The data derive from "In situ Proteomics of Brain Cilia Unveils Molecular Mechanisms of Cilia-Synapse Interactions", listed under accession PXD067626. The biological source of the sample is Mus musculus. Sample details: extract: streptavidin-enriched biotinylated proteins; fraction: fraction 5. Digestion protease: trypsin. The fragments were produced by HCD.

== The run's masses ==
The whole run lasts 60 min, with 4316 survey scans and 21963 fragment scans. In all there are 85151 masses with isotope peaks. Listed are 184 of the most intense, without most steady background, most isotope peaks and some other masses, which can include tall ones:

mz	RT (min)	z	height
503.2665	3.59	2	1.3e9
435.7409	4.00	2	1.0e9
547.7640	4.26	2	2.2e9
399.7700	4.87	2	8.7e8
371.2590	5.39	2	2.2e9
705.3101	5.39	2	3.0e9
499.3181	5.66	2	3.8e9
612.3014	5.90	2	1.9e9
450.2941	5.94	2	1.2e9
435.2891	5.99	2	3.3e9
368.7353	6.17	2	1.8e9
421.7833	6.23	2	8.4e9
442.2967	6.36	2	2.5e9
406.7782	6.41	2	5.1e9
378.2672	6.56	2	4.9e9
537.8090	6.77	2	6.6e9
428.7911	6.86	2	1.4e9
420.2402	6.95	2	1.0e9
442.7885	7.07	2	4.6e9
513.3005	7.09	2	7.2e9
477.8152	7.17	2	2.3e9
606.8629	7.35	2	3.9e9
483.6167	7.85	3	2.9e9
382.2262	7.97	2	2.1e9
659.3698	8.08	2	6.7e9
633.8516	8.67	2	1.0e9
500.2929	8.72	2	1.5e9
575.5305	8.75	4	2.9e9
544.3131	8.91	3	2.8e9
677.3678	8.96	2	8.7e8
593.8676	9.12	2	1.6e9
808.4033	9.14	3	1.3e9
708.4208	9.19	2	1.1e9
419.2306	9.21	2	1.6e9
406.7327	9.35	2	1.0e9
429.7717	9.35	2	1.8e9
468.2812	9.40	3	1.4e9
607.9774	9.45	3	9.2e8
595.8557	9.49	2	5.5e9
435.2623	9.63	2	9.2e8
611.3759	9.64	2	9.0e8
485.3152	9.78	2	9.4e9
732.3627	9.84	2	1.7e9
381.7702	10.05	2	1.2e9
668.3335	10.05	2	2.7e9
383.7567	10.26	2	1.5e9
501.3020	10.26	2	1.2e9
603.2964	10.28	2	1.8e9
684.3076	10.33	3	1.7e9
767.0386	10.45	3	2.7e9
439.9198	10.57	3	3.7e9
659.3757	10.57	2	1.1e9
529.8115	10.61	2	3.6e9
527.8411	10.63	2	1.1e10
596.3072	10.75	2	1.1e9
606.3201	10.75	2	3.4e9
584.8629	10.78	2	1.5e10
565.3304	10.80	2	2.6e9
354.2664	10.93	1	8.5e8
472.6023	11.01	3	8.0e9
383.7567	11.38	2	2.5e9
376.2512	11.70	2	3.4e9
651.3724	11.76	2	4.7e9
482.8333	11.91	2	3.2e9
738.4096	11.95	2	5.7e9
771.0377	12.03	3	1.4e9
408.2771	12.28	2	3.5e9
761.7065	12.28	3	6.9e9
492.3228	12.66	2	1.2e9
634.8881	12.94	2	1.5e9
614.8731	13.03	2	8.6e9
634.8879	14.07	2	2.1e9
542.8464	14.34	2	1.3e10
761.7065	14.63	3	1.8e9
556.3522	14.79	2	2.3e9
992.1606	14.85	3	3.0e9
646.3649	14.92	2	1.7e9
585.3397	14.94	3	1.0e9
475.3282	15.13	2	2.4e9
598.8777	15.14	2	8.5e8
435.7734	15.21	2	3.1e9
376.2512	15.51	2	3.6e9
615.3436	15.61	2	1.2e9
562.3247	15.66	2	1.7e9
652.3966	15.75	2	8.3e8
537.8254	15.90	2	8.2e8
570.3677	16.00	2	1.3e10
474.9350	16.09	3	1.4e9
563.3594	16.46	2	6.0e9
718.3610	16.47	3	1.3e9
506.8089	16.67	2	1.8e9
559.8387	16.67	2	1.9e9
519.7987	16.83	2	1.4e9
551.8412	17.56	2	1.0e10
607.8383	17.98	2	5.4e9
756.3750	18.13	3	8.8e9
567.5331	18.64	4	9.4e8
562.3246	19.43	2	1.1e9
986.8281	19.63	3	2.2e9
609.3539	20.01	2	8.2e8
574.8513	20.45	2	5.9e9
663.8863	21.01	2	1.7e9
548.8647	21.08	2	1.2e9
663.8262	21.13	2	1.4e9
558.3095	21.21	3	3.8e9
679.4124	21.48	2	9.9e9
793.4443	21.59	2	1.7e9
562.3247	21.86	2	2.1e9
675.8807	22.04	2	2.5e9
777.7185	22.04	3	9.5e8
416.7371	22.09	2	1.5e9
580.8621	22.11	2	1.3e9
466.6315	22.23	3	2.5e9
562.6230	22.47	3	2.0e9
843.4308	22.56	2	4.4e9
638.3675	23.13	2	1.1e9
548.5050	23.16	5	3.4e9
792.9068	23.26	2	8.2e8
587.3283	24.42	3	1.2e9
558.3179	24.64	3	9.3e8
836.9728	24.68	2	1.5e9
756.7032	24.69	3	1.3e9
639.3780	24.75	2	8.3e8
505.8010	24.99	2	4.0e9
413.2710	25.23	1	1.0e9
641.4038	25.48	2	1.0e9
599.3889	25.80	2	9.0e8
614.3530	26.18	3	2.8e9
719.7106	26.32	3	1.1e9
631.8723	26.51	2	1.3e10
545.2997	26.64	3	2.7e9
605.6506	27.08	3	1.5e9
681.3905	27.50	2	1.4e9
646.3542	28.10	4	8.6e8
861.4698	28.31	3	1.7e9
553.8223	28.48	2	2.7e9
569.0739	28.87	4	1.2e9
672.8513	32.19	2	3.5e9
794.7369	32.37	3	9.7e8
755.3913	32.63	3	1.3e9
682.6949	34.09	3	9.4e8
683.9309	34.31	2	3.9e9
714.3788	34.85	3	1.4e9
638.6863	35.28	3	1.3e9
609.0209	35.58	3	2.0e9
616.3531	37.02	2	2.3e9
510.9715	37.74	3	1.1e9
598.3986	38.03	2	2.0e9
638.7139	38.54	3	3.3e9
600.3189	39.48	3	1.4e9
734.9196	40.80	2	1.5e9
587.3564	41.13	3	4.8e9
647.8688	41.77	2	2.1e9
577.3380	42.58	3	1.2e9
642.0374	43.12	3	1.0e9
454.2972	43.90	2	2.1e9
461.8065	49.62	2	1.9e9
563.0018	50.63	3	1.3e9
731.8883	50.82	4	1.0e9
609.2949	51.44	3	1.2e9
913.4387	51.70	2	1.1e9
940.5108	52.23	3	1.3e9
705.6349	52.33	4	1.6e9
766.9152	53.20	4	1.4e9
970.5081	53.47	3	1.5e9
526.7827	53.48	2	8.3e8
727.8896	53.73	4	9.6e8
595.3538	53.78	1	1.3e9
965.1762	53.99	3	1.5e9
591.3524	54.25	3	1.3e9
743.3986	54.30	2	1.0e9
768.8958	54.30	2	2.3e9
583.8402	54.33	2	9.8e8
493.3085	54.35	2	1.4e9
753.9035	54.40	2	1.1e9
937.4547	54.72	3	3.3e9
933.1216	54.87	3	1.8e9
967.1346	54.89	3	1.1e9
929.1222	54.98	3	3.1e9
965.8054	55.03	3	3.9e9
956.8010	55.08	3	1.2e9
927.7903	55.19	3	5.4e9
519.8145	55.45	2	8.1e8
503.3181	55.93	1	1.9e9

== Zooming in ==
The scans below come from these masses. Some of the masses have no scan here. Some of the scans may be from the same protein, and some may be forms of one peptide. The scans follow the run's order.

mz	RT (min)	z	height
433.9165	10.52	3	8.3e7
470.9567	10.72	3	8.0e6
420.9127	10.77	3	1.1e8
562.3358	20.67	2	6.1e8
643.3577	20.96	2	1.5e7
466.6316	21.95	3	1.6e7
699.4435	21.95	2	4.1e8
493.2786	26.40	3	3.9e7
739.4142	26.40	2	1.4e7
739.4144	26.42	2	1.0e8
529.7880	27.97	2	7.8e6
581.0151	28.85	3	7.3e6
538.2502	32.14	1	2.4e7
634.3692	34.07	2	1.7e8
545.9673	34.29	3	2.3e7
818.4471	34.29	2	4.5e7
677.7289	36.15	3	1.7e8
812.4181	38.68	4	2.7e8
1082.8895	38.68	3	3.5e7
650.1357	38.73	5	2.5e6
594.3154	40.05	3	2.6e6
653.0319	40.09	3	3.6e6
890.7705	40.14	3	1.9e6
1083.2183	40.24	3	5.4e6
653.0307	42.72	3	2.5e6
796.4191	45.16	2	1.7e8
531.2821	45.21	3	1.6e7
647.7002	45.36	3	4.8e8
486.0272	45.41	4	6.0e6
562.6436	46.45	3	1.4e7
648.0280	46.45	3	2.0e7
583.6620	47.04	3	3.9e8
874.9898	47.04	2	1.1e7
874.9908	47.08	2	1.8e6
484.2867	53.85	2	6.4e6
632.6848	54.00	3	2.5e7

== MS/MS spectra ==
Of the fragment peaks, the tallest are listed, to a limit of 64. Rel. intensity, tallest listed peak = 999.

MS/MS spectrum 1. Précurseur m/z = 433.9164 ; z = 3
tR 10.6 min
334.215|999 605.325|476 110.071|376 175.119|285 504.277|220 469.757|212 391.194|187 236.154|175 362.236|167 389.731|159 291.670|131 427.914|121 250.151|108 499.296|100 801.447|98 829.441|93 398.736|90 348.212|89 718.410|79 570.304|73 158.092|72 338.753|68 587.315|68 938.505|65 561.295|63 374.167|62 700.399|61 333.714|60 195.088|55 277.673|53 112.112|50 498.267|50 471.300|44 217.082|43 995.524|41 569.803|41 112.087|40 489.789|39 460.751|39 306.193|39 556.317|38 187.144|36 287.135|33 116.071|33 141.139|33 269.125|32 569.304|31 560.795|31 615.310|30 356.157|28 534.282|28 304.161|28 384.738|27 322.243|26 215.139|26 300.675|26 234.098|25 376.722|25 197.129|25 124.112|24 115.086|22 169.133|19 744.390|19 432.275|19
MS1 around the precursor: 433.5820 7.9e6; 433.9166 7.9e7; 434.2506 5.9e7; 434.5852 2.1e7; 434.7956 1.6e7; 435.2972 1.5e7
Explained peaks: y1 +R 175.119, y2 +E 304.161, y3 +S 391.194, y4 +L 504.277, y5 +T 605.325, y6 +L 718.410, y7 +T(-h2o) 801.447, y8 +H 938.505, y8^2 469.757, b1 +(tmtpro)-G 362.236, b2 +H 499.296, b2^2 250.151, b3^2 +T(-h2o) 291.670, b4^2 +L 348.212, b5^2 +T 398.736, y1-NH3 158.092, y2-NH3 287.135, y3-NH3 374.167, y5-H2O 587.315, y6-H2O 700.399, y8-H2O^2 460.751, b5-H2O^2 389.731, b7-H2O^2 489.789, a2 471.300, parent-H2O^3 427.914, int. T(-h2o)L-CO 169.133, int. LT-CO 187.144, int. T(-h2o)L 197.129, int. LT 215.139, int. SE 217.082, immonium H 110.071, immonium R-NH3 112.087
Plausible peptides:
- (tmtpro)-GHT(-h2o)LTLSER, probability 90%
Protein: Propionyl-CoA carboxylase alpha chain, mitochondrial (Pcca, Q91ZA3)

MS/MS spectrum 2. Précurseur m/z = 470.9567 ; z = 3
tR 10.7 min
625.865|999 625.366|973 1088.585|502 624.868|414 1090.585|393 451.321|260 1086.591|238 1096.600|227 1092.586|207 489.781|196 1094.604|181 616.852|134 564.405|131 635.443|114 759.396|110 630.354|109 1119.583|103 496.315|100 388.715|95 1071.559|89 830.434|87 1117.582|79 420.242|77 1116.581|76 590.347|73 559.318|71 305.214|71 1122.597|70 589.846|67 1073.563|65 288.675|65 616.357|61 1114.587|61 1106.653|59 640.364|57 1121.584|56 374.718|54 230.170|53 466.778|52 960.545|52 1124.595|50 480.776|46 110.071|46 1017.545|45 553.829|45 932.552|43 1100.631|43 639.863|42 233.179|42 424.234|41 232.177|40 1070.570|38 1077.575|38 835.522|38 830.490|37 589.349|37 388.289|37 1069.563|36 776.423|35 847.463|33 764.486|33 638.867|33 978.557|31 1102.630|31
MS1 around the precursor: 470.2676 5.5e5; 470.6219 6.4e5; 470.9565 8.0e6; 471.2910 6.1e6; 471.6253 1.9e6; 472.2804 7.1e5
Explained peaks: y1 +K(tmtpro) 451.321, y2 +L 564.405, y3 +A 635.443, y4 +E 764.486, y5 +A 835.522, y6^2 +R 496.315, b1 +(tmtpro)-D 420.242, b2^2 +R 288.675, b4 +AE 776.423, b4^2 388.715, b5 +A 847.463, b5^2 424.234, b6 +L 960.545, b6^2 480.776, b2-NH3 559.318, b3-NH3 630.354, b4-NH3 759.396, b5-NH3 830.434, a6 932.552, tag ion 305.214
Plausible peptides:
- (tmtpro)-DRAEALK(tmtpro), probability 99%
Protein: Propionyl-CoA carboxylase alpha chain, mitochondrial (Pcca, Q91ZA3)

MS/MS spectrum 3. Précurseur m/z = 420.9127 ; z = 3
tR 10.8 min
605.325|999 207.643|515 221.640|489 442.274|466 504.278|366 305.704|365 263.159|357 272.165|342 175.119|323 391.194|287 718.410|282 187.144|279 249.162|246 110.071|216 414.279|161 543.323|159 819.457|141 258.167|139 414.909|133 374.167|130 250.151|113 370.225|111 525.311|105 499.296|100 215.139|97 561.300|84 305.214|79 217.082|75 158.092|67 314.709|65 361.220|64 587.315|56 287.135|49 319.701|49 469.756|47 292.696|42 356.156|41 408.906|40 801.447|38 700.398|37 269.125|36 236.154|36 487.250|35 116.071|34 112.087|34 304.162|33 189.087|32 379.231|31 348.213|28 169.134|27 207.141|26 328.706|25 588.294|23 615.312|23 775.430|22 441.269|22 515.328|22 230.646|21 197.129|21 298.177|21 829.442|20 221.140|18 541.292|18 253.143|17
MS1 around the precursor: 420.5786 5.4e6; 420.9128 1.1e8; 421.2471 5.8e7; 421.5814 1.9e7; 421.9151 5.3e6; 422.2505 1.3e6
Relative to scan 1, this peptide measures about 39.01 Da lighter. Recurring here: that scan's y1, y2, y3, y4, y5 and y6. Shifted by that mass, divided by the ion's charge: that scan's b3^2 to 272.165 (b2^2 here), b4^2 to 328.706 (b3^2 here), b5^2 to 379.231 (b4^2 here).
Explained peaks: y1 +R 175.119, y2 +E 304.162, y3 +S 391.194, y4 +L 504.278, y5 +T 605.325, y6 +L 718.410, y7 +T 819.457, b1 +(tmtpro)-H 442.274, b1^2 221.640, b2 +T 543.323, b2^2 272.165, b3^2 +L 328.706, b4^2 +T 379.231, y1-NH3 158.092, y2-NH3 287.135, y3-NH3 374.167, y4-NH3 487.250, y5-H2O 587.315, y5-NH3 588.294, y6-H2O 700.398, y7-H2O 801.447, b2-H2O 525.311, b2-H2O^2 263.159, b3-H2O^2 319.701, b4-H2O^2 370.225, a1 414.279, a2 515.328, parent-H2O^3 414.909, int. TL-CO 187.144, int. SE-CO 189.087, int. TL-H2O 197.129, int. TL 215.139, int. SE 217.082, immonium H 110.071, immonium R-NH3 112.087, tag ion 305.214
Plausible peptides:
- (tmtpro)-HTLTLSER, probability 99%
Protein: Propionyl-CoA carboxylase alpha chain, mitochondrial (Pcca, Q91ZA3)

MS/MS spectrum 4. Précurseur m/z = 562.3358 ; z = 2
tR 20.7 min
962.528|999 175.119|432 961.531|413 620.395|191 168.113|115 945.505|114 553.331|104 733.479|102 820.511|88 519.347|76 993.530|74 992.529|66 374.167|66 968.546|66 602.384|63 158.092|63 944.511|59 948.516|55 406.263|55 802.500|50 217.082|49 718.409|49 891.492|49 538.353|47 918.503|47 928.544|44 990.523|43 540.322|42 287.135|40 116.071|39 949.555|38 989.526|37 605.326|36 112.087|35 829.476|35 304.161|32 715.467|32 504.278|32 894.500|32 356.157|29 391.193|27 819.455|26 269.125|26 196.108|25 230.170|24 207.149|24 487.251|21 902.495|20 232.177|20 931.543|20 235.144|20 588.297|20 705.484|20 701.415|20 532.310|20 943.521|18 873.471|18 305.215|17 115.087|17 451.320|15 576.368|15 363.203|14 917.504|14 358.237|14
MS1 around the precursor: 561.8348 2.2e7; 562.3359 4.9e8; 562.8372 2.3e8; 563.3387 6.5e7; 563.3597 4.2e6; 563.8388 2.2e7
Compared with scan 3, this peptide measures about 137.06 Da lighter. Shared peaks include that scan's y1, y2, y3, y4, y5 and y6. Shifted by that mass: that scan's b2 to 406.263 (b1 here).
Explained peaks: y1 +R 175.119, y2 +E 304.161, y3 +S 391.193, y4 +L 504.278, y5 +T 605.326, y6 +L 718.409, b1 +(tmtpro)-T 406.263, b2 +L 519.347, b3 +T 620.395, b4 +L 733.479, b5 +S 820.511, b6 +E 949.555, y1-NH3 158.092, y2-NH3 287.135, y3-NH3 374.167, y4-NH3 487.251, y5-NH3 588.297, b3-H2O 602.384, b4-H2O 715.467, b5-H2O 802.500, b6-H2O 931.543, a4 705.484, parent-H2O^2 553.331, immonium R-NH3 112.087, tag ion 305.215
Plausible peptides:
- (tmtpro)-TLTLSER, probability 99%
Protein: Propionyl-CoA carboxylase alpha chain, mitochondrial (Pcca, Q91ZA3)

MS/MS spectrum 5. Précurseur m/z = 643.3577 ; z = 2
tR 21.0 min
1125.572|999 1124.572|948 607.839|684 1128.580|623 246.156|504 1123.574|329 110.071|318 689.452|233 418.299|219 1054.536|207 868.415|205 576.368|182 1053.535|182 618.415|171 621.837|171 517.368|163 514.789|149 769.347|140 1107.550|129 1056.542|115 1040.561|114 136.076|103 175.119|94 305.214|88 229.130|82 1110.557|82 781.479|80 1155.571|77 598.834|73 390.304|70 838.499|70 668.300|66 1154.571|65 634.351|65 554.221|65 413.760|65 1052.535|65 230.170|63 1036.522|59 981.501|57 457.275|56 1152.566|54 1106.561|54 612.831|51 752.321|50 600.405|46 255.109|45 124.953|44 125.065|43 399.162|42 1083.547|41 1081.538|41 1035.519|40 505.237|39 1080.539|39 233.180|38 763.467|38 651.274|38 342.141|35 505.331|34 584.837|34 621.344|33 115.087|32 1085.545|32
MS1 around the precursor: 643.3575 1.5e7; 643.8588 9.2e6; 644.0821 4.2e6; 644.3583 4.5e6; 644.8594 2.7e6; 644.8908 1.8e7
Explained peaks: y2 +RA 246.156, y5 +GSD 505.237, y6 +Y 668.300, y7 +T 769.347, y8 +V 868.415, b1 +(tmtpro)-L 418.299, b2 +V 517.368, b3 +T 618.415, b4 +Y 781.479, b5 +G 838.499, b7 +SD 1040.561, b8^2 +R 598.834, y2-NH3 229.130, y6-NH3 651.274, y7-NH3 752.321, b3-H2O 600.405, b4-H2O 763.467, a1 390.304, parent-H2O^2 634.351, immonium Y 136.076, tag ion 305.214
Plausible peptides:
- (tmtpro)-LVTYGSDRA, probability 99%
Protein: Propionyl-CoA carboxylase alpha chain, mitochondrial (Pcca, Q91ZA3)

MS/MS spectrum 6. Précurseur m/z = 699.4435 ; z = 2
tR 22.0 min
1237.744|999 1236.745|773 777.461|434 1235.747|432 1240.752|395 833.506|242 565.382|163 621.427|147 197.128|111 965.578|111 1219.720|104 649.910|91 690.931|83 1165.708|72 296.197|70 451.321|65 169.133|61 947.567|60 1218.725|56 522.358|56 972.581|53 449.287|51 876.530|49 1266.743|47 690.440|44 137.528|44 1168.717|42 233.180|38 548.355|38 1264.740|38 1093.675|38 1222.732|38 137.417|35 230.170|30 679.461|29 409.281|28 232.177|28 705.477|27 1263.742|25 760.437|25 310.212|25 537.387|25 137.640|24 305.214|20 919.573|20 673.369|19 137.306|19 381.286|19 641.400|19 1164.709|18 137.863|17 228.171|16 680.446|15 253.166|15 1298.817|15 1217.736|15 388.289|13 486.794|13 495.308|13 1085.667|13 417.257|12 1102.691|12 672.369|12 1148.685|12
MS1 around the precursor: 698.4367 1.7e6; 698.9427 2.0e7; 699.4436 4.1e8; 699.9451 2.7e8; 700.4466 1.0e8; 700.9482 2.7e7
Explained peaks: y1 +K(tmtpro) 451.321, y2 +A 522.358, y3 +V 621.427, y5 +PD 833.506, y5^2 417.257, y6^2 +R 495.308, y7 +I 1102.691, y9 +PV 1298.817, y9^2 649.910, b2 +VP 197.128, b3 +V 296.197, b4 +I 409.281, b5 +R 565.382, b7 +PD 777.461, b8 +V 876.530, b9 +A 947.567, y6-NH3 972.581, y6-NH3^2 486.794, y7-NH3 1085.667, y9-NH3^2 641.400, b5-NH3 548.355, b7-NH3 760.437, a2 169.133, a4 381.286, a5 537.387, a9 919.573, parent-H2O^2 690.440, parent-NH3^2 690.931, int. PVI 310.212, tag ion 305.214
Plausible peptides:
- VPVIRPDVAK(tmtpro), probability 99%
Protein: Propionyl-CoA carboxylase alpha chain, mitochondrial (Pcca, Q91ZA3)

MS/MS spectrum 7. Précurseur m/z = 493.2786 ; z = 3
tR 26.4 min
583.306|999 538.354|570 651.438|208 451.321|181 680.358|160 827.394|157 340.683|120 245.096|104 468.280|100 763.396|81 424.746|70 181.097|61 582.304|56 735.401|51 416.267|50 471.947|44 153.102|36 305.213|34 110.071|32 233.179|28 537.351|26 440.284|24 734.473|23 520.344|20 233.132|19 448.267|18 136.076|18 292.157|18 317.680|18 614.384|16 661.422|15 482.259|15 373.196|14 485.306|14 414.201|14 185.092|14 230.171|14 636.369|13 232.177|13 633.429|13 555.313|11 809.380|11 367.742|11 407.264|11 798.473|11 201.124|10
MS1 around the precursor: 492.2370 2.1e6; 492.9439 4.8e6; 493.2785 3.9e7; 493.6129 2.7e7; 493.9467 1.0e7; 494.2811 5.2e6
Explained peaks: y1 +K(tmtpro) 451.321, y2 +S 538.354, y3 +I 651.438, y4 +M(ox) 798.473, y5^2 +P 448.267, b1 +(tmtpro)-Y 468.280, b2 +D 583.306, b3 +P 680.358, b4 +M(ox) 827.394, y2-H2O 520.344, y3-H2O 633.429, y4-CH4SO 734.473, y5-CH4SO^2 416.267, b4-CH4SO 763.396, b4-H2O 809.380, a1 440.284, a2 555.313, parent-CH4SO^3 471.947, int. IS 201.124, int. PM(ox) 245.096, immonium Y 136.076, tag ion 305.213
Plausible peptides:
- (tmtpro)-YDPM(ox)ISK(tmtpro), probability 99%
Protein: Propionyl-CoA carboxylase alpha chain, mitochondrial (Pcca, Q91ZA3)

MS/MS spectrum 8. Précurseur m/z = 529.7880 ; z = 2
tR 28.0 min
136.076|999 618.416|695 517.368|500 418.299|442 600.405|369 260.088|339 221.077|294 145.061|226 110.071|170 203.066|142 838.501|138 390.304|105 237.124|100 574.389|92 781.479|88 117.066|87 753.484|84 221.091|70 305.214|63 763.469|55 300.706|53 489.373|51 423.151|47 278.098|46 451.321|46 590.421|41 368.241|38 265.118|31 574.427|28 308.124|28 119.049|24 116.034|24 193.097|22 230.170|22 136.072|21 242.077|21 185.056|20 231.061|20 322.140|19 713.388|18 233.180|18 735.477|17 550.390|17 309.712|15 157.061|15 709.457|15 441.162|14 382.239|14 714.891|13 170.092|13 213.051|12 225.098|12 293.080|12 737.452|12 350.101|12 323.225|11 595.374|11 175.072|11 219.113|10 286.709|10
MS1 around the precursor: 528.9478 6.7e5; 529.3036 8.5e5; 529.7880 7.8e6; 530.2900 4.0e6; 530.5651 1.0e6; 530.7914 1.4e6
Against scan 5, this peptide measures about 227.14 Da lighter. Shared peaks include scan 5's b1, b2, b3, b4 and b5. Shifted by that mass: that scan's y5 to 278.098 (y3 here), y6 to 441.162 (y4 here).
Explained peaks: y2 +SD 221.077, y3 +G 278.098, y4 +Y 441.162, b1 +(tmtpro)-L 418.299, b2 +V 517.368, b3 +T 618.416, b4 +Y 781.479, b5 +G 838.501, y1-H2O 116.034, y2-H2O 203.066, y3-H2O 260.088, y4-H2O 423.151, b3-H2O 600.405, b4-H2O 763.469, a1 390.304, a2 489.373, a3 590.421, a4 753.484, int. GS-CO 117.066, int. GS 145.061, int. YG-CO 193.097, int. YG 221.091, int. TY-CO 237.124, int. TY 265.118, int. YGS 308.124, int. TYG 322.140, immonium Y 136.076, tag ion 305.214
Plausible peptides:
- (tmtpro)-LVTYGSD, probability 95%
Protein: Propionyl-CoA carboxylase alpha chain, mitochondrial (Pcca, Q91ZA3)

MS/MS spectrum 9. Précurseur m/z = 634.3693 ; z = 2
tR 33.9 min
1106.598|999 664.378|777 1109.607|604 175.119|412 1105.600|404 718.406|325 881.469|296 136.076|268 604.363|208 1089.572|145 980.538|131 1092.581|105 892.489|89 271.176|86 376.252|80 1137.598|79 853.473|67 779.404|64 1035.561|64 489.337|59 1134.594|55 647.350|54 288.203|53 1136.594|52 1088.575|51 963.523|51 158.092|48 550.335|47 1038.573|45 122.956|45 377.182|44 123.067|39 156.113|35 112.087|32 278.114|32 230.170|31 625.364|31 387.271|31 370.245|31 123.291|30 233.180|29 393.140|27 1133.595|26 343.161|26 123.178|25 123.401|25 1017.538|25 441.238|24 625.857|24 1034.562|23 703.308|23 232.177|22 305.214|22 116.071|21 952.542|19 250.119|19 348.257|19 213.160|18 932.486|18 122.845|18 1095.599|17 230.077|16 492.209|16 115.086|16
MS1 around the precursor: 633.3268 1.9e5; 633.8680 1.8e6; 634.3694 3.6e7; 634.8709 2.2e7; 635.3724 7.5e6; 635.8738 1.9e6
Explained peaks: y1 +R 175.119, y2 +I 288.203, y3 +V 387.271, y4 +Y 550.335, y5 +N 664.378, y6 +D 779.404, y7 +L 892.489, b1 +(tmtpro)-A 376.252, b2 +L 489.337, b3 +D 604.363, b4 +N 718.406, b5 +Y 881.469, b6 +V 980.538, y1-NH3 158.092, y2-NH3 271.176, y3-NH3 370.245, y5-NH3 647.350, a1 348.257, a5 853.473, a6 952.542, parent-H2O^2 625.364, parent-NH3^2 625.857, int. VI 213.160, int. DN 230.077, int. NY-CO 250.119, int. NY 278.114, int. LDN 343.161, int. NYV 377.182, int. DNY 393.140, int. DNYV 492.209, immonium R-NH3 112.087, immonium Y 136.076, tag ion 305.214
Plausible peptides:
- (tmtpro)-ALDNYVIR, probability 99%
Protein: Propionyl-CoA carboxylase alpha chain, mitochondrial (Pcca, Q91ZA3)

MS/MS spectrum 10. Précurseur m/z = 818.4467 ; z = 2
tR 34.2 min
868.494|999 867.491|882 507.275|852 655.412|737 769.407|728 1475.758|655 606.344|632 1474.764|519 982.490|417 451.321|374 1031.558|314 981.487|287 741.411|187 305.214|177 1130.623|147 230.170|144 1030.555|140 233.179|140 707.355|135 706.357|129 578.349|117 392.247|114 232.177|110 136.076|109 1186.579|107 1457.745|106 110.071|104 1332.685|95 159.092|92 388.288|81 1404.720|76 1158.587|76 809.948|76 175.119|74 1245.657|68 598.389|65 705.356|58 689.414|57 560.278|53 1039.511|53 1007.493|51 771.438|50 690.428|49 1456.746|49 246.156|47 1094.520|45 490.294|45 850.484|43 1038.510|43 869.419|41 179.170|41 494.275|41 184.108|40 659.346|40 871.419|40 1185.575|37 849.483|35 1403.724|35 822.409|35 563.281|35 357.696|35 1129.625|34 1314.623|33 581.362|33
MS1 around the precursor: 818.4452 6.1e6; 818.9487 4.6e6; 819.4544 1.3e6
Explained peaks: y1 +K(tmtpro) 451.321, y2 +F 598.389, y3 +G 655.412, y5 +PD 867.491, y6 +Y 1030.555, y7 +V 1129.625, b1 +(tmtpro)-S 392.247, b2 +D 507.275, b3 +V 606.344, b4 +Y 769.407, b6 +PD 981.487, b7 +G 1038.510, b8 +F 1185.575, y2-NH3 581.362, y5-H2O 849.483, a3 578.349, a4 741.411, immonium Y 136.076, tag ion 305.214, b7 13C 1039.511
Plausible peptides:
- (tmtpro)-SDVYPDGFK(tmtpro), probability 99%
Protein: Propionyl-CoA carboxylase alpha chain, mitochondrial (Pcca, Q91ZA3)

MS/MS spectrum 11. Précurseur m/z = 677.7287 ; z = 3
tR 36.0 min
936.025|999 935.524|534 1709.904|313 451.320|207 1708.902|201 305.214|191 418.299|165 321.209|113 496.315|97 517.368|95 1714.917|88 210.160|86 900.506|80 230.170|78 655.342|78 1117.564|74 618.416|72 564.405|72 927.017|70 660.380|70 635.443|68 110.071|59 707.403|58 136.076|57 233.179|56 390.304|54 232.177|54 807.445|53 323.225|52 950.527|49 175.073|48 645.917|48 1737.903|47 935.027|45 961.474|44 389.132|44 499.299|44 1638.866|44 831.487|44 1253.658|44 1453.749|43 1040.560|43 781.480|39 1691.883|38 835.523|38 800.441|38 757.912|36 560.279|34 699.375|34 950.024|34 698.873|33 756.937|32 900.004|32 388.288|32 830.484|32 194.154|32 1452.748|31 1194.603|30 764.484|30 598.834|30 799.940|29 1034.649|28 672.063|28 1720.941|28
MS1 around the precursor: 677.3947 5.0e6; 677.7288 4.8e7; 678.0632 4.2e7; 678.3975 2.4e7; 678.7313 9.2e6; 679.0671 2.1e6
Against scan 2, this peptide measures about 620.32 Da heavier. Shared peaks include scan 2's y1, y2, y3, y4, y5 and y6^2. Moved by the same mass, divided by the ion's charge: scan 2's b1 to 1040.560 (b7 here), b2^2 to 598.834 (b8^2 here), b4^2 to 698.873 (b10^2 here).
Explained peaks: y1 +K(tmtpro) 451.320, y2 +L 564.405, y3 +A 635.443, y4 +E 764.484, y5 +A 835.523, y6^2 +R 496.315, y11^2 757.912, y12^2 +V 807.445, b1 +(tmtpro)-L 418.299, b2 +V 517.368, b3 +T 618.416, b4 +Y 781.480, b7 +GSD 1040.560, b8^2 +R 598.834, b10^2 +AE 698.873, a1 390.304, immonium Y 136.076, tag ion 305.214, b10^2 13C 699.375
Plausible peptides:
- (tmtpro)-LVTYGSDRAEALK(tmtpro), probability 99%
Protein: Propionyl-CoA carboxylase alpha chain, mitochondrial (Pcca, Q91ZA3)

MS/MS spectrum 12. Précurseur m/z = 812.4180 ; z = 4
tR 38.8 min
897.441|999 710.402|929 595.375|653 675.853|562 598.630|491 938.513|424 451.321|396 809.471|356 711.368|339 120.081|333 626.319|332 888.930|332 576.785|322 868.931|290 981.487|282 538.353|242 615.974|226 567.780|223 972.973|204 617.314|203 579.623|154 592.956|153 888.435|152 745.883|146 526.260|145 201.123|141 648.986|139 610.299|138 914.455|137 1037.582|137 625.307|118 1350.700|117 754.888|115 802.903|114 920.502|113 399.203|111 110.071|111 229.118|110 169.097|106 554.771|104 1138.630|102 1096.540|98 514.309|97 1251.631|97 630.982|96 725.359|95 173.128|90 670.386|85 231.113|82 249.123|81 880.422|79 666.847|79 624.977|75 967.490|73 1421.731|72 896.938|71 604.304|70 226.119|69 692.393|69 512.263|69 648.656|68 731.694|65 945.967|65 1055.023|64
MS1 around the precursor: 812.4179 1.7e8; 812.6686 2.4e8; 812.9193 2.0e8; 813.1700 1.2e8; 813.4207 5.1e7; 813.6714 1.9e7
Explained peaks: y1 +K(tmtpro) 451.321, y2 +S 538.353, y3 +G 595.375, y4 +D 710.402, y5 +V 809.471, y6 +E 938.513, y7 +V 1037.582, y8 +T 1138.630, b3 +(tmtpro)-LHD 670.386, b5 +ED 914.455, b6^2 +H 526.260, b7^2 +T 576.785, b8 +V 1251.631, b8^2 626.319, b9 +V 1350.700, b9^2 675.853, b10 +A 1421.731, b10^2 711.368, b11^2 +S 754.888, b13^2 +NN 868.931, b13^3 579.623, b14^2 +G 897.441, b14^3 598.630, b15^2 +P 945.967, b15^3 630.982, b16^2 +A 981.487, b17^2 +F 1055.023, y4-H2O 692.393, y6-H2O 920.502, b7-H2O^2 567.780, b8-H2O^2 617.314, b9-H2O^2 666.847, b11-H2O^2 745.883, b12-H2O^2 802.903, b14-H2O^2 888.435, b14-NH3^2 888.930, b16-NH3^2 972.973, b18-H2O^2 1096.540, int. PA 169.097, int. TV-CO 173.128, int. TV 201.123, int. GPA 226.119, int. VE 229.118, int. FT-H2O 231.113, int. FT 249.123, immonium H 110.071, immonium F 120.081
Plausible peptides:
- (tmtpro)-LHDEDHTVVASNNGPAFTVEVDGSK(tmtpro), probability 99%
Protein: Propionyl-CoA carboxylase alpha chain, mitochondrial (Pcca, Q91ZA3)

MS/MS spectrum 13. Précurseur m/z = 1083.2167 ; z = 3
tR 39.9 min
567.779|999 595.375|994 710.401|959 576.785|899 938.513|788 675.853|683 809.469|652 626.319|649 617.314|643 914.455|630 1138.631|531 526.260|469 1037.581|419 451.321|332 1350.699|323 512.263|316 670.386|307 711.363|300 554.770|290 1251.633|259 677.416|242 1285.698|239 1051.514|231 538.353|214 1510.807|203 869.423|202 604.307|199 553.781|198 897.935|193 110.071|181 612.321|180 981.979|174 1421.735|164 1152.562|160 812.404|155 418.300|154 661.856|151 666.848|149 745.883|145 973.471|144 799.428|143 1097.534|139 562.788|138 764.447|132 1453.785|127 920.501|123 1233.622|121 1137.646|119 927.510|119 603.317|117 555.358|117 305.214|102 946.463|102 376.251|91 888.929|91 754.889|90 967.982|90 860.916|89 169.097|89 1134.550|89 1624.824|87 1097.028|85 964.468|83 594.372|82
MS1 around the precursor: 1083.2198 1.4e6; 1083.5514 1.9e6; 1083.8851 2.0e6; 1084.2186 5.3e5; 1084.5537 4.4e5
Against scan 12, this peptide measures about 0.99 Da heavier. Recurring here: that scan's y1, y2, y3, y4, y5, y6, y7 and y8. Moved by the same mass, divided by the ion's charge: that scan's b13^2 to 869.423, b14^2 to 897.935, b15^2 to 946.463, b16^2 to 981.979.
Explained peaks: y1 +K(tmtpro) 451.321, y2 +S 538.353, y3 +G 595.375, y4 +D 710.401, y5 +V 809.469, y6 +E 938.513, y7 +V 1037.581, y8 +T 1138.631, y9 +F 1285.698, y11 +PA 1453.785, y12 +G 1510.807, b1 +(tmtpro)-L 418.300, b2 +H 555.358, b3 +D 670.386, b4 +E 799.428, b5 +D 914.455, b6 +H 1051.514, b6^2 526.260, b7 +T 1152.562, b7^2 576.785, b8 +V 1251.633, b8^2 626.319, b9 +V 1350.699, b9^2 675.853, b10 +A 1421.735, b11^2 +S 754.889, b13^2 +NN(deam) 869.423, b14^2 +G 897.935, b15^2 +P 946.463, b16^2 +A 981.979, y6-H2O 920.501, b7-H2O 1134.550, b7-H2O^2 567.779, b8-H2O 1233.622, b8-H2O^2 617.314, b9-H2O^2 666.848, b11-H2O^2 745.883, b13-NH3^2 860.916, b14-H2O^2 888.929, b16-NH3^2 973.471, b18-H2O^2 1097.028, b18-NH3^2 1097.534, int. PA 169.097, immonium H 110.071, tag ion 305.214
Plausible peptides:
- (tmtpro)-LHDEDHTVVASNN(deam)GPAFTVEVDGSK(tmtpro), probability 50%
- (tmtpro)-LHDEDHTVVASN(deam)NGPAFTVEVDGSK(tmtpro), probability 45%
These differ only in where the modification sits.
Protein: Propionyl-CoA carboxylase alpha chain, mitochondrial (Pcca, Q91ZA3)

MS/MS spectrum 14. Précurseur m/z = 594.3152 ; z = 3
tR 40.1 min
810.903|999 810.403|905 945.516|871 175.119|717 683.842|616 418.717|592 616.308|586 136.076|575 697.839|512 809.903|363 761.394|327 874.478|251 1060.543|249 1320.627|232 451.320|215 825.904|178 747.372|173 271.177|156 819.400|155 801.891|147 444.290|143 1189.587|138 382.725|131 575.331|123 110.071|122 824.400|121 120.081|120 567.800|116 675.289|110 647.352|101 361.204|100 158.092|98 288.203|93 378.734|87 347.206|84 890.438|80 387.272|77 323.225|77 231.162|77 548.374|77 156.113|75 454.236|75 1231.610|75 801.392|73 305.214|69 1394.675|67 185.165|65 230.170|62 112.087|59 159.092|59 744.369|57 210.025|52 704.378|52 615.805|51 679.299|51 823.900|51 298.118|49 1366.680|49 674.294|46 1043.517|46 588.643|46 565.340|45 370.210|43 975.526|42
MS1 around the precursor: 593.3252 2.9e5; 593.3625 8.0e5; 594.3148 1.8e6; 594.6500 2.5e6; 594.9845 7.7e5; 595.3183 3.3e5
Against scan 9, this peptide measures about 513.20 Da heavier. The peaks in common include that scan's y1, y2 and y3. Moved by the same mass: scan 9's b4 to 1231.610 (b8 here), b5 to 1394.675 (b9 here).
Explained peaks: y1 +R 175.119, y2 +I 288.203, y3 +V 387.272, y6 +D(-h2o)NY 761.394, y7 +L 874.478, y8 +A 945.516, y9 +D 1060.543, y10 +E 1189.587, y11 +M 1320.627, b1^2 +(tmtpro)-R 231.162, b3^2 +ME 361.204, b4^2 +D 418.717, b5^2 +A 454.236, b8 +LD(-h2o)N 1231.610, b8^2 616.308, b9 +Y 1394.675, b9^2 697.839, b10^2 +V 747.372, y1-NH3 158.092, y2-NH3 271.177, y5-NH3 647.352, y6-NH3 744.369, y9-NH3 1043.517, b2-NH3 575.331, b3-NH3 704.378, b4-NH3 819.400, b5-NH3 890.438, a9 1366.680, parent-NH3^3 588.643, immonium R-NH3 112.087, immonium Y 136.076, tag ion 305.214
Plausible peptides:
- (tmtpro)-RMEDALD(-h2o)NYVIR, probability 90%
Protein: Propionyl-CoA carboxylase alpha chain, mitochondrial (Pcca, Q91ZA3)

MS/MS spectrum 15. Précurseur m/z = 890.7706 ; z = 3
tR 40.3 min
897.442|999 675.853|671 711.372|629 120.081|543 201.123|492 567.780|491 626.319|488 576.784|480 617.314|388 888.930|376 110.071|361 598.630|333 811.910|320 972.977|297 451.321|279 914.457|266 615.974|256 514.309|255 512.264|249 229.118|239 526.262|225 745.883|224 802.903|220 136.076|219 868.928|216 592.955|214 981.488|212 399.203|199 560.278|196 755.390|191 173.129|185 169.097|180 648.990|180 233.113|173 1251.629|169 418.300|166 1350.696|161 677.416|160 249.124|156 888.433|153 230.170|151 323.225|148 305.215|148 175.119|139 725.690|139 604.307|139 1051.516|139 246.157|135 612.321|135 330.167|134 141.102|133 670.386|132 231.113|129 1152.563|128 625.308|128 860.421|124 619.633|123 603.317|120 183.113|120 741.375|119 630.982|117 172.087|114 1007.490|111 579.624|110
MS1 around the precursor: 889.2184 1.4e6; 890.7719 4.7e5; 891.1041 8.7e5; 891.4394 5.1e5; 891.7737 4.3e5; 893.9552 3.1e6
Compared with scan 12, the neutral mass is about 576.35 Da lighter. The peaks in common include scan 12's b8, b8^2, b9, b9^2, b10^2, b13^2, b14^2 and b16^2. Shifted by that mass: that scan's y5 to 233.113 (y2 here).
Explained peaks: y2 +VD 233.113, b1 +(tmtpro)-L 418.300, b3 +HD 670.386, b5 +ED 914.457, b6 +H 1051.516, b6^2 526.262, b7 +T 1152.563, b7^2 576.784, b8 +V 1251.629, b8^2 626.319, b9 +V 1350.696, b9^2 675.853, b10^2 +A 711.372, b12^2 +SN 811.910, b13^2 +N 868.928, b14^2 +G 897.442, b16^2 +PA 981.488, b7-H2O^2 567.780, b8-H2O^2 617.314, b11-H2O^2 745.883, b12-H2O^2 802.903, b13-NH3^2 860.421, b14-H2O^2 888.433, b14-NH3^2 888.930, b16-NH3^2 972.977, int. PA-CO 141.102, int. PA 169.097, int. TV-CO 173.129, int. TV-H2O 183.113, int. TV 201.123, int. VE 229.118, int. FT-H2O 231.113, int. FT 249.124, int. TVE 330.167, immonium H 110.071, immonium F 120.081, tag ion 305.215
Plausible peptides:
- (tmtpro)-LHDEDHTVVASNNGPAFTVEVD, probability 99%
Protein: Propionyl-CoA carboxylase alpha chain, mitochondrial (Pcca, Q91ZA3)

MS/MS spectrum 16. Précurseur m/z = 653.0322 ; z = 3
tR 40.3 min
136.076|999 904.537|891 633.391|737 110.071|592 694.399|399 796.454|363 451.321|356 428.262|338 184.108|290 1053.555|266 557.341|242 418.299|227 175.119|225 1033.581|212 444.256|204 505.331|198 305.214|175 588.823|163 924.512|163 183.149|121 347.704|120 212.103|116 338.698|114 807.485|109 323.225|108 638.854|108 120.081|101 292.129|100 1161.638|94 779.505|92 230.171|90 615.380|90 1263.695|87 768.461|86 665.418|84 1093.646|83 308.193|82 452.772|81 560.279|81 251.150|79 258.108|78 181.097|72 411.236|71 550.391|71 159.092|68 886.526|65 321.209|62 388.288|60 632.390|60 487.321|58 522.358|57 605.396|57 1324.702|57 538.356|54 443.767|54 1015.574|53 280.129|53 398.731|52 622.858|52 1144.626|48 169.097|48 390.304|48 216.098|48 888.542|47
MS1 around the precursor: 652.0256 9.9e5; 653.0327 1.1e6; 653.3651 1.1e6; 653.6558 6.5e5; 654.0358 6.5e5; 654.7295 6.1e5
Explained peaks: y1 +R 175.119, y4 +P(ox)GV 444.256, y5 +L 557.341, y6 +H 694.399, y6^2 347.704, y7 +I 807.485, y8 +P 904.537, y8^2 452.772, y9 +E 1033.581, y10 +Q 1161.638, y11 +Y 1324.702, b1 +(tmtpro)-L 418.299, b2 +S 505.331, b3 +Q 633.391, b4 +Y 796.454, b5 +Q 924.512, b6 +E 1053.555, b8 +PI 1263.695, y9-H2O 1015.574, b2-H2O 487.321, b3-H2O 615.380, a1 390.304, a3 605.396, a4 768.461, int. SQ 216.098, int. IH 251.150, int. QE 258.108, int. QY 292.129, immonium H 110.071, immonium Y 136.076, tag ion 305.214
Plausible peptides:
- (tmtpro)-LSQYQEPIHLP(ox)GVR, probability 55%
- none of these, probability 45%
Protein: Propionyl-CoA carboxylase alpha chain, mitochondrial (Pcca, Q91ZA3), if the peptide is right

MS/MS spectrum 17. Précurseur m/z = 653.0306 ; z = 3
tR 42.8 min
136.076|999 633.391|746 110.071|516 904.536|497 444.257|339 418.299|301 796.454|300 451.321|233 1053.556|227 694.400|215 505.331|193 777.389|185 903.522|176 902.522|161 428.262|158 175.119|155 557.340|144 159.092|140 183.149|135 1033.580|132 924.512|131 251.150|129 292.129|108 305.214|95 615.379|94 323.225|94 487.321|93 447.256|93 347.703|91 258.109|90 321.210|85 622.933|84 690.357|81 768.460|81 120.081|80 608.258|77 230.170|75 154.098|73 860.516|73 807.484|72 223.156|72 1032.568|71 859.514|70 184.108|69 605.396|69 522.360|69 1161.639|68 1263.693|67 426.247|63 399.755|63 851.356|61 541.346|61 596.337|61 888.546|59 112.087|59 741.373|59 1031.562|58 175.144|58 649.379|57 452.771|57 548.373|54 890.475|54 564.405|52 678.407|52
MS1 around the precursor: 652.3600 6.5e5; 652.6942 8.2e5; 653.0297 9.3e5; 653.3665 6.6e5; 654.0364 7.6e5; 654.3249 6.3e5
Explained peaks: y1 +R 175.119, y4 +P(ox)GV 444.257, y5 +L 557.340, y6 +H 694.400, y6^2 347.703, y7 +I 807.484, y8 +P 904.536, y8^2 452.771, y9 +E 1033.580, y10 +Q 1161.639, b1 +(tmtpro)-L 418.299, b2 +S 505.331, b3 +Q 633.391, b4 +Y 796.454, b5 +Q 924.512, b6 +E 1053.556, b8 +PI 1263.693, y4-H2O 426.247, b2-H2O 487.321, b3-H2O 615.379, a3 605.396, a4 768.460, int. IH-CO 223.156, int. IH 251.150, int. QE 258.109, int. QY 292.129, immonium H 110.071, immonium R-NH3 112.087, immonium Y 136.076, tag ion 305.214
Plausible peptides:
- (tmtpro)-LSQYQEPIHLP(ox)GVR, probability 70%
- none of these, probability 30%
Protein: Propionyl-CoA carboxylase alpha chain, mitochondrial (Pcca, Q91ZA3), if the peptide is right

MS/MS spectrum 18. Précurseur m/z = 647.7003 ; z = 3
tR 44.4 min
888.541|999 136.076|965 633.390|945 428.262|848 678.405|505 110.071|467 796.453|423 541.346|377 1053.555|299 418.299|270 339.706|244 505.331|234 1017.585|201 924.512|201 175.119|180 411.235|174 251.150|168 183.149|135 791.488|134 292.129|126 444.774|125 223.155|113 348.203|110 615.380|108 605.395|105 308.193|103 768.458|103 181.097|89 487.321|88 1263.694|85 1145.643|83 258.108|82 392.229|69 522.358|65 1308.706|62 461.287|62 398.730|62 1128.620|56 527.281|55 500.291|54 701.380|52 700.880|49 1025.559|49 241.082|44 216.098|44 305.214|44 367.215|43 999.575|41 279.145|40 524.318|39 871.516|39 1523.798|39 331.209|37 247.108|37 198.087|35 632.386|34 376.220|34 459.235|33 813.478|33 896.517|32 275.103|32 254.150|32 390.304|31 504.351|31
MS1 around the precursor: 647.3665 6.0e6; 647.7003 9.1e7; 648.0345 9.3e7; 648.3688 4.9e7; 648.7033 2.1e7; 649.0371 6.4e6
Explained peaks: y1 +R 175.119, y3 +GV 331.209, y4 +P 428.262, y5 +L 541.346, y6 +H 678.405, y6^2 339.706, y7 +I 791.488, y8 +P 888.541, y8^2 444.774, y9 +E 1017.585, y10 +Q 1145.643, y11 +Y 1308.706, y13 +SQ 1523.798, b1 +(tmtpro)-L 418.299, b2 +S 505.331, b3 +Q 633.390, b4 +Y 796.453, b5 +Q 924.512, b6 +E 1053.555, b8 +PI 1263.694, b9^2 +H 700.880, y4-NH3 411.235, y5-NH3 524.318, y8-NH3 871.516, y9-H2O 999.575, y9-H2O^2 500.291, y10-NH3 1128.620, b2-H2O 487.321, b3-H2O 615.380, a1 390.304, a3 605.395, a4 768.458, a5 896.517, a6 1025.559, int. SQ-H2O 198.087, int. SQ 216.098, int. IH-CO 223.155, int. IH 251.150, int. PGV 254.150, int. QE 258.108, int. QY 292.129, int. PIH 348.203, int. PIHL 461.287, immonium H 110.071, immonium Y 136.076, tag ion 305.214, b9^2 13C 701.380
Plausible peptides:
- (tmtpro)-LSQYQEPIHLPGVR, probability 99%
Protein: Propionyl-CoA carboxylase alpha chain, mitochondrial (Pcca, Q91ZA3)

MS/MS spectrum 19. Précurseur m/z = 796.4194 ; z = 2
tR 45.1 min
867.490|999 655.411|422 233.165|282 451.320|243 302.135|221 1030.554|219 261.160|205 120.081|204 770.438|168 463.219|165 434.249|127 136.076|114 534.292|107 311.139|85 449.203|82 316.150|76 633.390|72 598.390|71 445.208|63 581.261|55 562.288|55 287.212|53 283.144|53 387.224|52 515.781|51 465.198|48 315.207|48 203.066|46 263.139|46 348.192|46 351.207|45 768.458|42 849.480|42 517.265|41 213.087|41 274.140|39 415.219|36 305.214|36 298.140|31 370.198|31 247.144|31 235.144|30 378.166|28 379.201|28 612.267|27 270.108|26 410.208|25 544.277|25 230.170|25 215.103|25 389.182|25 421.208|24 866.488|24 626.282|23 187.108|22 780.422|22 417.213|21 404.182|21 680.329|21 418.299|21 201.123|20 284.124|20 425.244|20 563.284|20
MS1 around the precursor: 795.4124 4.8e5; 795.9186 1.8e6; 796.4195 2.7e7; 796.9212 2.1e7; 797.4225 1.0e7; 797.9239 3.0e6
Relative to scan 10, this peptide measures about 44.05 Da lighter. The peaks in common include that scan's y1, y2, y3, y5 and y6. Moved by the same mass: that scan's b1 to 348.192 (b3 here), b2 to 463.219 (b4 here), b3 to 562.288 (b5 here).
Explained peaks: y1 +K(tmtpro) 451.320, y2 +F 598.390, y3 +G 655.411, y4 +D 770.438, y5 +P 867.490, y5^2 434.249, y6 +Y 1030.554, y6^2 515.781, b2 +FL 261.160, b3 +S 348.192, b4 +D 463.219, b5 +V 562.288, y5-H2O 849.480, y5-H2O^2 425.244, b4-H2O 445.208, b5-H2O 544.277, a2 233.165, a5 534.292, int. DV-CO 187.108, int. LS 201.123, int. SD 203.066, int. PD 213.087, int. DV 215.103, int. VY-CO 235.144, int. VY 263.139, int. PDG 270.108, int. SDV-H2O 284.124, int. LSD-H2O 298.140, int. SDV 302.135, int. LSD 316.150, int. DVY 378.166, int. LSDV 415.219, int. SDVY 465.198, immonium F 120.081, immonium Y 136.076, tag ion 305.214
Plausible peptides:
- FLSDVYPDGFK(tmtpro), probability 99%
Protein: Propionyl-CoA carboxylase alpha chain, mitochondrial (Pcca, Q91ZA3)

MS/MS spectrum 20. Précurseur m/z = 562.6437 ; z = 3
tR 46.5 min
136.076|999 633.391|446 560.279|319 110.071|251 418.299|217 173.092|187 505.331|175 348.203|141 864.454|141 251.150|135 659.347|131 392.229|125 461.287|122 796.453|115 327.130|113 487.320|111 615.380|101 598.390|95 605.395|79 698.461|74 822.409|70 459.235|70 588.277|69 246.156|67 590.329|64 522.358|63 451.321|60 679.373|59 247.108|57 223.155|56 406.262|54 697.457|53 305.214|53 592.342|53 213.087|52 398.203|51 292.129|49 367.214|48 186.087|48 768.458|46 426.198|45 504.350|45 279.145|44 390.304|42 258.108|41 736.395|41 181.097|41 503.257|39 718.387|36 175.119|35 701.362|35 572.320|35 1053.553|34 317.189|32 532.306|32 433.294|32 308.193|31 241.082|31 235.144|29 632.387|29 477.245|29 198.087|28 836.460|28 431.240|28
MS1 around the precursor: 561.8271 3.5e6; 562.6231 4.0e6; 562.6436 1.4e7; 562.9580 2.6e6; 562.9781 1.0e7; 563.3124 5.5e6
Compared with scan 18, this peptide measures about 255.17 Da lighter. The peaks in common include that scan's b1, b2, b3, b4 and b6. Moved by the same mass, divided by the ion's charge: that scan's y4 to 173.092 (y2 here), y8^2 to 317.189 (y6^2 here).
Explained peaks: y2 +PG 173.092, y6^2 317.189, b1 +(tmtpro)-L 418.299, b2 +S 505.331, b3 +Q 633.391, b4 +Y 796.453, b6 +QE 1053.553, b2-H2O 487.320, b3-H2O 615.380, a1 390.304, a3 605.395, a4 768.458, int. IH-CO 223.155, int. IH 251.150, int. QE 258.108, int. QY 292.129, int. PIH 348.203, int. PIHL 461.287, int. EPIH 477.245, immonium H 110.071, immonium Y 136.076, tag ion 305.214
Plausible peptides:
- (tmtpro)-LSQYQEPIHLPG, probability 98%
Protein: Propionyl-CoA carboxylase alpha chain, mitochondrial (Pcca, Q91ZA3)

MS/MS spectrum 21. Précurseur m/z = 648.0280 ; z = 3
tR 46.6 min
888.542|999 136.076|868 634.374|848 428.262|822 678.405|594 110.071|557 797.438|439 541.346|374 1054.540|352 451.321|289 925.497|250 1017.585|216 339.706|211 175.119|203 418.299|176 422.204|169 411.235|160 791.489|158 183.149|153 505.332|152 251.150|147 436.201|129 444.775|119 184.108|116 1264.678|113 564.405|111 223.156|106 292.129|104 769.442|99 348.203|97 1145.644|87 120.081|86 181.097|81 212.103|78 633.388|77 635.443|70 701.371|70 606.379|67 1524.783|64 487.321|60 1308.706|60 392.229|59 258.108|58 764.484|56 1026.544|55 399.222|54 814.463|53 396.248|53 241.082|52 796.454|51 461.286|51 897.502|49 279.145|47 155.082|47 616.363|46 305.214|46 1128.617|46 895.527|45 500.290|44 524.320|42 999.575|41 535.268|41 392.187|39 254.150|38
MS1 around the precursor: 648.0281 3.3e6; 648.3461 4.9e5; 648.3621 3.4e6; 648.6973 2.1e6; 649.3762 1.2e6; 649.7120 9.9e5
Against scan 18, this peptide measures about 0.98 Da heavier. The peaks in common include scan 18's y6, y6^2, y7, y8, y8^2, y9, y10 and y11. Moved by the same mass: that scan's b3 to 634.374, b4 to 797.438, b5 to 925.497, b6 to 1054.540, b8 to 1264.678.
Explained peaks: y1 +R 175.119, y4 +PGV 428.262, y5 +L 541.346, y6 +H 678.405, y6^2 339.706, y7 +I 791.489, y7^2 396.248, y8 +P 888.542, y8^2 444.775, y9 +E 1017.585, y10 +Q 1145.644, y11 +Y 1308.706, y13 +SQ(deam) 1524.783, b1 +(tmtpro)-L 418.299, b2 +S 505.332, b3 +Q(deam) 634.374, b4 +Y 797.438, b5 +Q 925.497, b6 +E 1054.540, b8 +PI 1264.678, b9^2 +H 701.371, y4-NH3 411.235, y5-NH3 524.320, y9-H2O 999.575, y9-H2O^2 500.290, y10-NH3 1128.617, b2-H2O 487.321, b3-H2O 616.363, a3 606.379, a4 769.442, a5 897.502, a6 1026.544, int. PG 155.082, int. IH-CO 223.156, int. IH 251.150, int. PGV 254.150, int. QE 258.108, int. YQ 292.129, int. PIH 348.203, int. PIHL 461.286, immonium H 110.071, immonium Y 136.076, tag ion 305.214
Plausible peptides:
- (tmtpro)-LSQ(deam)YQEPIHLPGVR, probability 99%
Protein: Propionyl-CoA carboxylase alpha chain, mitochondrial (Pcca, Q91ZA3)

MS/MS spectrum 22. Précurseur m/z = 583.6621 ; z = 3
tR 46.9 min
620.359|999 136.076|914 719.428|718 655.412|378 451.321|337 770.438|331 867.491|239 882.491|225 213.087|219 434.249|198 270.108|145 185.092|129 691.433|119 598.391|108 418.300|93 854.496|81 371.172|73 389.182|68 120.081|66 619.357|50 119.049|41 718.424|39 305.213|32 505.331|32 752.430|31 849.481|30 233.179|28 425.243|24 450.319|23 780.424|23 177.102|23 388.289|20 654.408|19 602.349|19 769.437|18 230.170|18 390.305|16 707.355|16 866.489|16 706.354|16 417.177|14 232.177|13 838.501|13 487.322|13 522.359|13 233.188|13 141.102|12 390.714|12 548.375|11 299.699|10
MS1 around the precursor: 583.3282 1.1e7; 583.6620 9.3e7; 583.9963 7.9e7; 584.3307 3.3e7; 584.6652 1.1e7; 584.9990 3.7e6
Compared with scan 10, the neutral mass is about 113.09 Da heavier. Recurring here: that scan's y1, y2, y3 and y5. Shifted by that mass: that scan's b1 to 505.331 (b2 here), b2 to 620.359 (b3 here), b3 to 719.428 (b4 here), b4 to 882.491 (b5 here).
Explained peaks: y1 +K(tmtpro) 451.321, y2 +F 598.391, y2^2 299.699, y3 +G 655.412, y4 +D 770.438, y5 +P 867.491, y5^2 434.249, b1 +(tmtpro)-L 418.300, b2 +S 505.331, b3 +D 620.359, b4 +V 719.428, b5 +Y 882.491, y4-H2O 752.430, y5-H2O 849.481, y5-H2O^2 425.243, b2-H2O 487.322, b3-H2O 602.349, a1 390.305, a4 691.433, a5 854.496, int. PD-CO 185.092, int. PD 213.087, int. PDG 270.108, int. PDGF 417.177, immonium F 120.081, immonium Y 136.076, tag ion 305.213
Plausible peptides:
- (tmtpro)-LSDVYPDGFK(tmtpro), probability 99%
Protein: Propionyl-CoA carboxylase alpha chain, mitochondrial (Pcca, Q91ZA3)

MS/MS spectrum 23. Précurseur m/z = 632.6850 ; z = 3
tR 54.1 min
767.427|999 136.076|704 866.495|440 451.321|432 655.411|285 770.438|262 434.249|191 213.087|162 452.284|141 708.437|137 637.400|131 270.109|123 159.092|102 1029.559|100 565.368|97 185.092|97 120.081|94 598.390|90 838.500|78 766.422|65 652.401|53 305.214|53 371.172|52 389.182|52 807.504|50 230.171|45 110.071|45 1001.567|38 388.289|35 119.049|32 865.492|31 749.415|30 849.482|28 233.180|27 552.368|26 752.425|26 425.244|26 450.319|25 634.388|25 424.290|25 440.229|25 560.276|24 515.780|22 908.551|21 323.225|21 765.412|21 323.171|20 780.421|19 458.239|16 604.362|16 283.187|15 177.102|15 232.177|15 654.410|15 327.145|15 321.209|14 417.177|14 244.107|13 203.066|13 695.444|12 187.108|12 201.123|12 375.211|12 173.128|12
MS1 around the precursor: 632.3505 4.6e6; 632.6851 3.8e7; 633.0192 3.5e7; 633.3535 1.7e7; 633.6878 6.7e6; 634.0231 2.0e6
Compared with scan 19, this peptide measures about 304.21 Da heavier. Recurring here: that scan's y1, y2, y3, y4, y5^2 and y6^2. Moved by the same mass: scan 19's b2 to 565.368, b3 to 652.401, b4 to 767.427, b5 to 866.495.
Explained peaks: y1 +K(tmtpro) 451.321, y2 +F 598.390, y3 +G 655.411, y4 +D 770.438, y5^2 +P 434.249, y6^2 +Y 515.780, b1 +(tmtpro)-F 452.284, b2 +L 565.368, b3 +S 652.401, b4 +D 767.427, b5 +V 866.495, b6 +Y 1029.559, y3-H2O 637.400, y4-H2O 752.425, y5-H2O 849.482, y5-H2O^2 425.244, b3-H2O 634.388, b4-H2O 749.415, a1 424.290, a5 838.500, a6 1001.567, int. LS-CO 173.128, int. PD-CO 185.092, int. LS 201.123, int. SD 203.066, int. PD 213.087, int. PDG 270.109, int. PDGF 417.177, immonium F 120.081, immonium Y 136.076, tag ion 305.214
Plausible peptides:
- (tmtpro)-FLSDVYPDGFK(tmtpro), probability 99%
Protein: Propionyl-CoA carboxylase alpha chain, mitochondrial (Pcca, Q91ZA3)

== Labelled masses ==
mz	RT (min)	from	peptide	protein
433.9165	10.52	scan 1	(tmtpro)-GHT(-h2o)LTLSER	Pcca
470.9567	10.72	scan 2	(tmtpro)-DRAEALK(tmtpro)	Pcca
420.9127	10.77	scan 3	(tmtpro)-HTLTLSER	Pcca
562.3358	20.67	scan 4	(tmtpro)-TLTLSER	Pcca
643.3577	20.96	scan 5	(tmtpro)-LVTYGSDRA	Pcca
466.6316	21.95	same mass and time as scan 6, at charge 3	VPVIRPDVAK(tmtpro)	Pcca
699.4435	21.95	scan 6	VPVIRPDVAK(tmtpro)	Pcca
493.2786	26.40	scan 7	(tmtpro)-YDPM(ox)ISK(tmtpro)	Pcca
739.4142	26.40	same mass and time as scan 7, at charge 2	(tmtpro)-YDPM(ox)ISK(tmtpro)	Pcca
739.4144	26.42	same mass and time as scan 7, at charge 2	(tmtpro)-YDPM(ox)ISK(tmtpro)	Pcca
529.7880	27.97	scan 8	(tmtpro)-LVTYGSD	Pcca
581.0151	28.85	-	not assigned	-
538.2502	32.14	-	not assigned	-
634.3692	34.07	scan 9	(tmtpro)-ALDNYVIR	Pcca
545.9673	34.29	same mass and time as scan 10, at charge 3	(tmtpro)-SDVYPDGFK(tmtpro)	Pcca
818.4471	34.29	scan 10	(tmtpro)-SDVYPDGFK(tmtpro)	Pcca
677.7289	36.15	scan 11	(tmtpro)-LVTYGSDRAEALK(tmtpro)	Pcca
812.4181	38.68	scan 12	(tmtpro)-LHDEDHTVVASNNGPAFTVEVDGSK(tmtpro)	Pcca
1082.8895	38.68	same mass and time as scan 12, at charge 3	(tmtpro)-LHDEDHTVVASNNGPAFTVEVDGSK(tmtpro)	Pcca
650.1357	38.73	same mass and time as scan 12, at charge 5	(tmtpro)-LHDEDHTVVASNNGPAFTVEVDGSK(tmtpro)	Pcca
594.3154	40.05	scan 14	(tmtpro)-RMEDALD(-h2o)NYVIR	Pcca
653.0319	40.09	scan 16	(tmtpro)-LSQYQEPIHLP(ox)GVR (uncertain)	Pcca, if the peptide is right
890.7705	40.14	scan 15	(tmtpro)-LHDEDHTVVASNNGPAFTVEVD	Pcca
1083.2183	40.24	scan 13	(tmtpro)-LHDEDHTVVASNN(deam)GPAFTVEVDGSK(tmtpro) (site uncertain)	Pcca
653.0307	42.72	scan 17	(tmtpro)-LSQYQEPIHLP(ox)GVR (uncertain)	Pcca, if the peptide is right
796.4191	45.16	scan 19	FLSDVYPDGFK(tmtpro)	Pcca
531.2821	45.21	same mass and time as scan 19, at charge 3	FLSDVYPDGFK(tmtpro)	Pcca
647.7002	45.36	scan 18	(tmtpro)-LSQYQEPIHLPGVR	Pcca
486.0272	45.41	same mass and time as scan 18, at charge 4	(tmtpro)-LSQYQEPIHLPGVR	Pcca
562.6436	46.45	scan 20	(tmtpro)-LSQYQEPIHLPG	Pcca
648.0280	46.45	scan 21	(tmtpro)-LSQ(deam)YQEPIHLPGVR	Pcca
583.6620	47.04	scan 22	(tmtpro)-LSDVYPDGFK(tmtpro)	Pcca
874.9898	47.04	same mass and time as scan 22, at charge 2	(tmtpro)-LSDVYPDGFK(tmtpro)	Pcca
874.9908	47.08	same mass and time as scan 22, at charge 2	(tmtpro)-LSDVYPDGFK(tmtpro)	Pcca
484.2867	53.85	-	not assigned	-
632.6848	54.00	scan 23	(tmtpro)-FLSDVYPDGFK(tmtpro)	Pcca

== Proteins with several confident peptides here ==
- Scans 1, 2, 3, 4, 5, 6, 7, 8, 9, 10, 11, 12, 13, 14, 15, 18, 19, 20, 21, 22 and 23: 18 peptides of Propionyl-CoA carboxylase alpha chain, mitochondrial (Pcca, Q91ZA3). These scans cover residues 413-426, 441-472, 499-518, 545-554 and 561-585 of its 724 residues. Scans 16 and 17 may belong here too.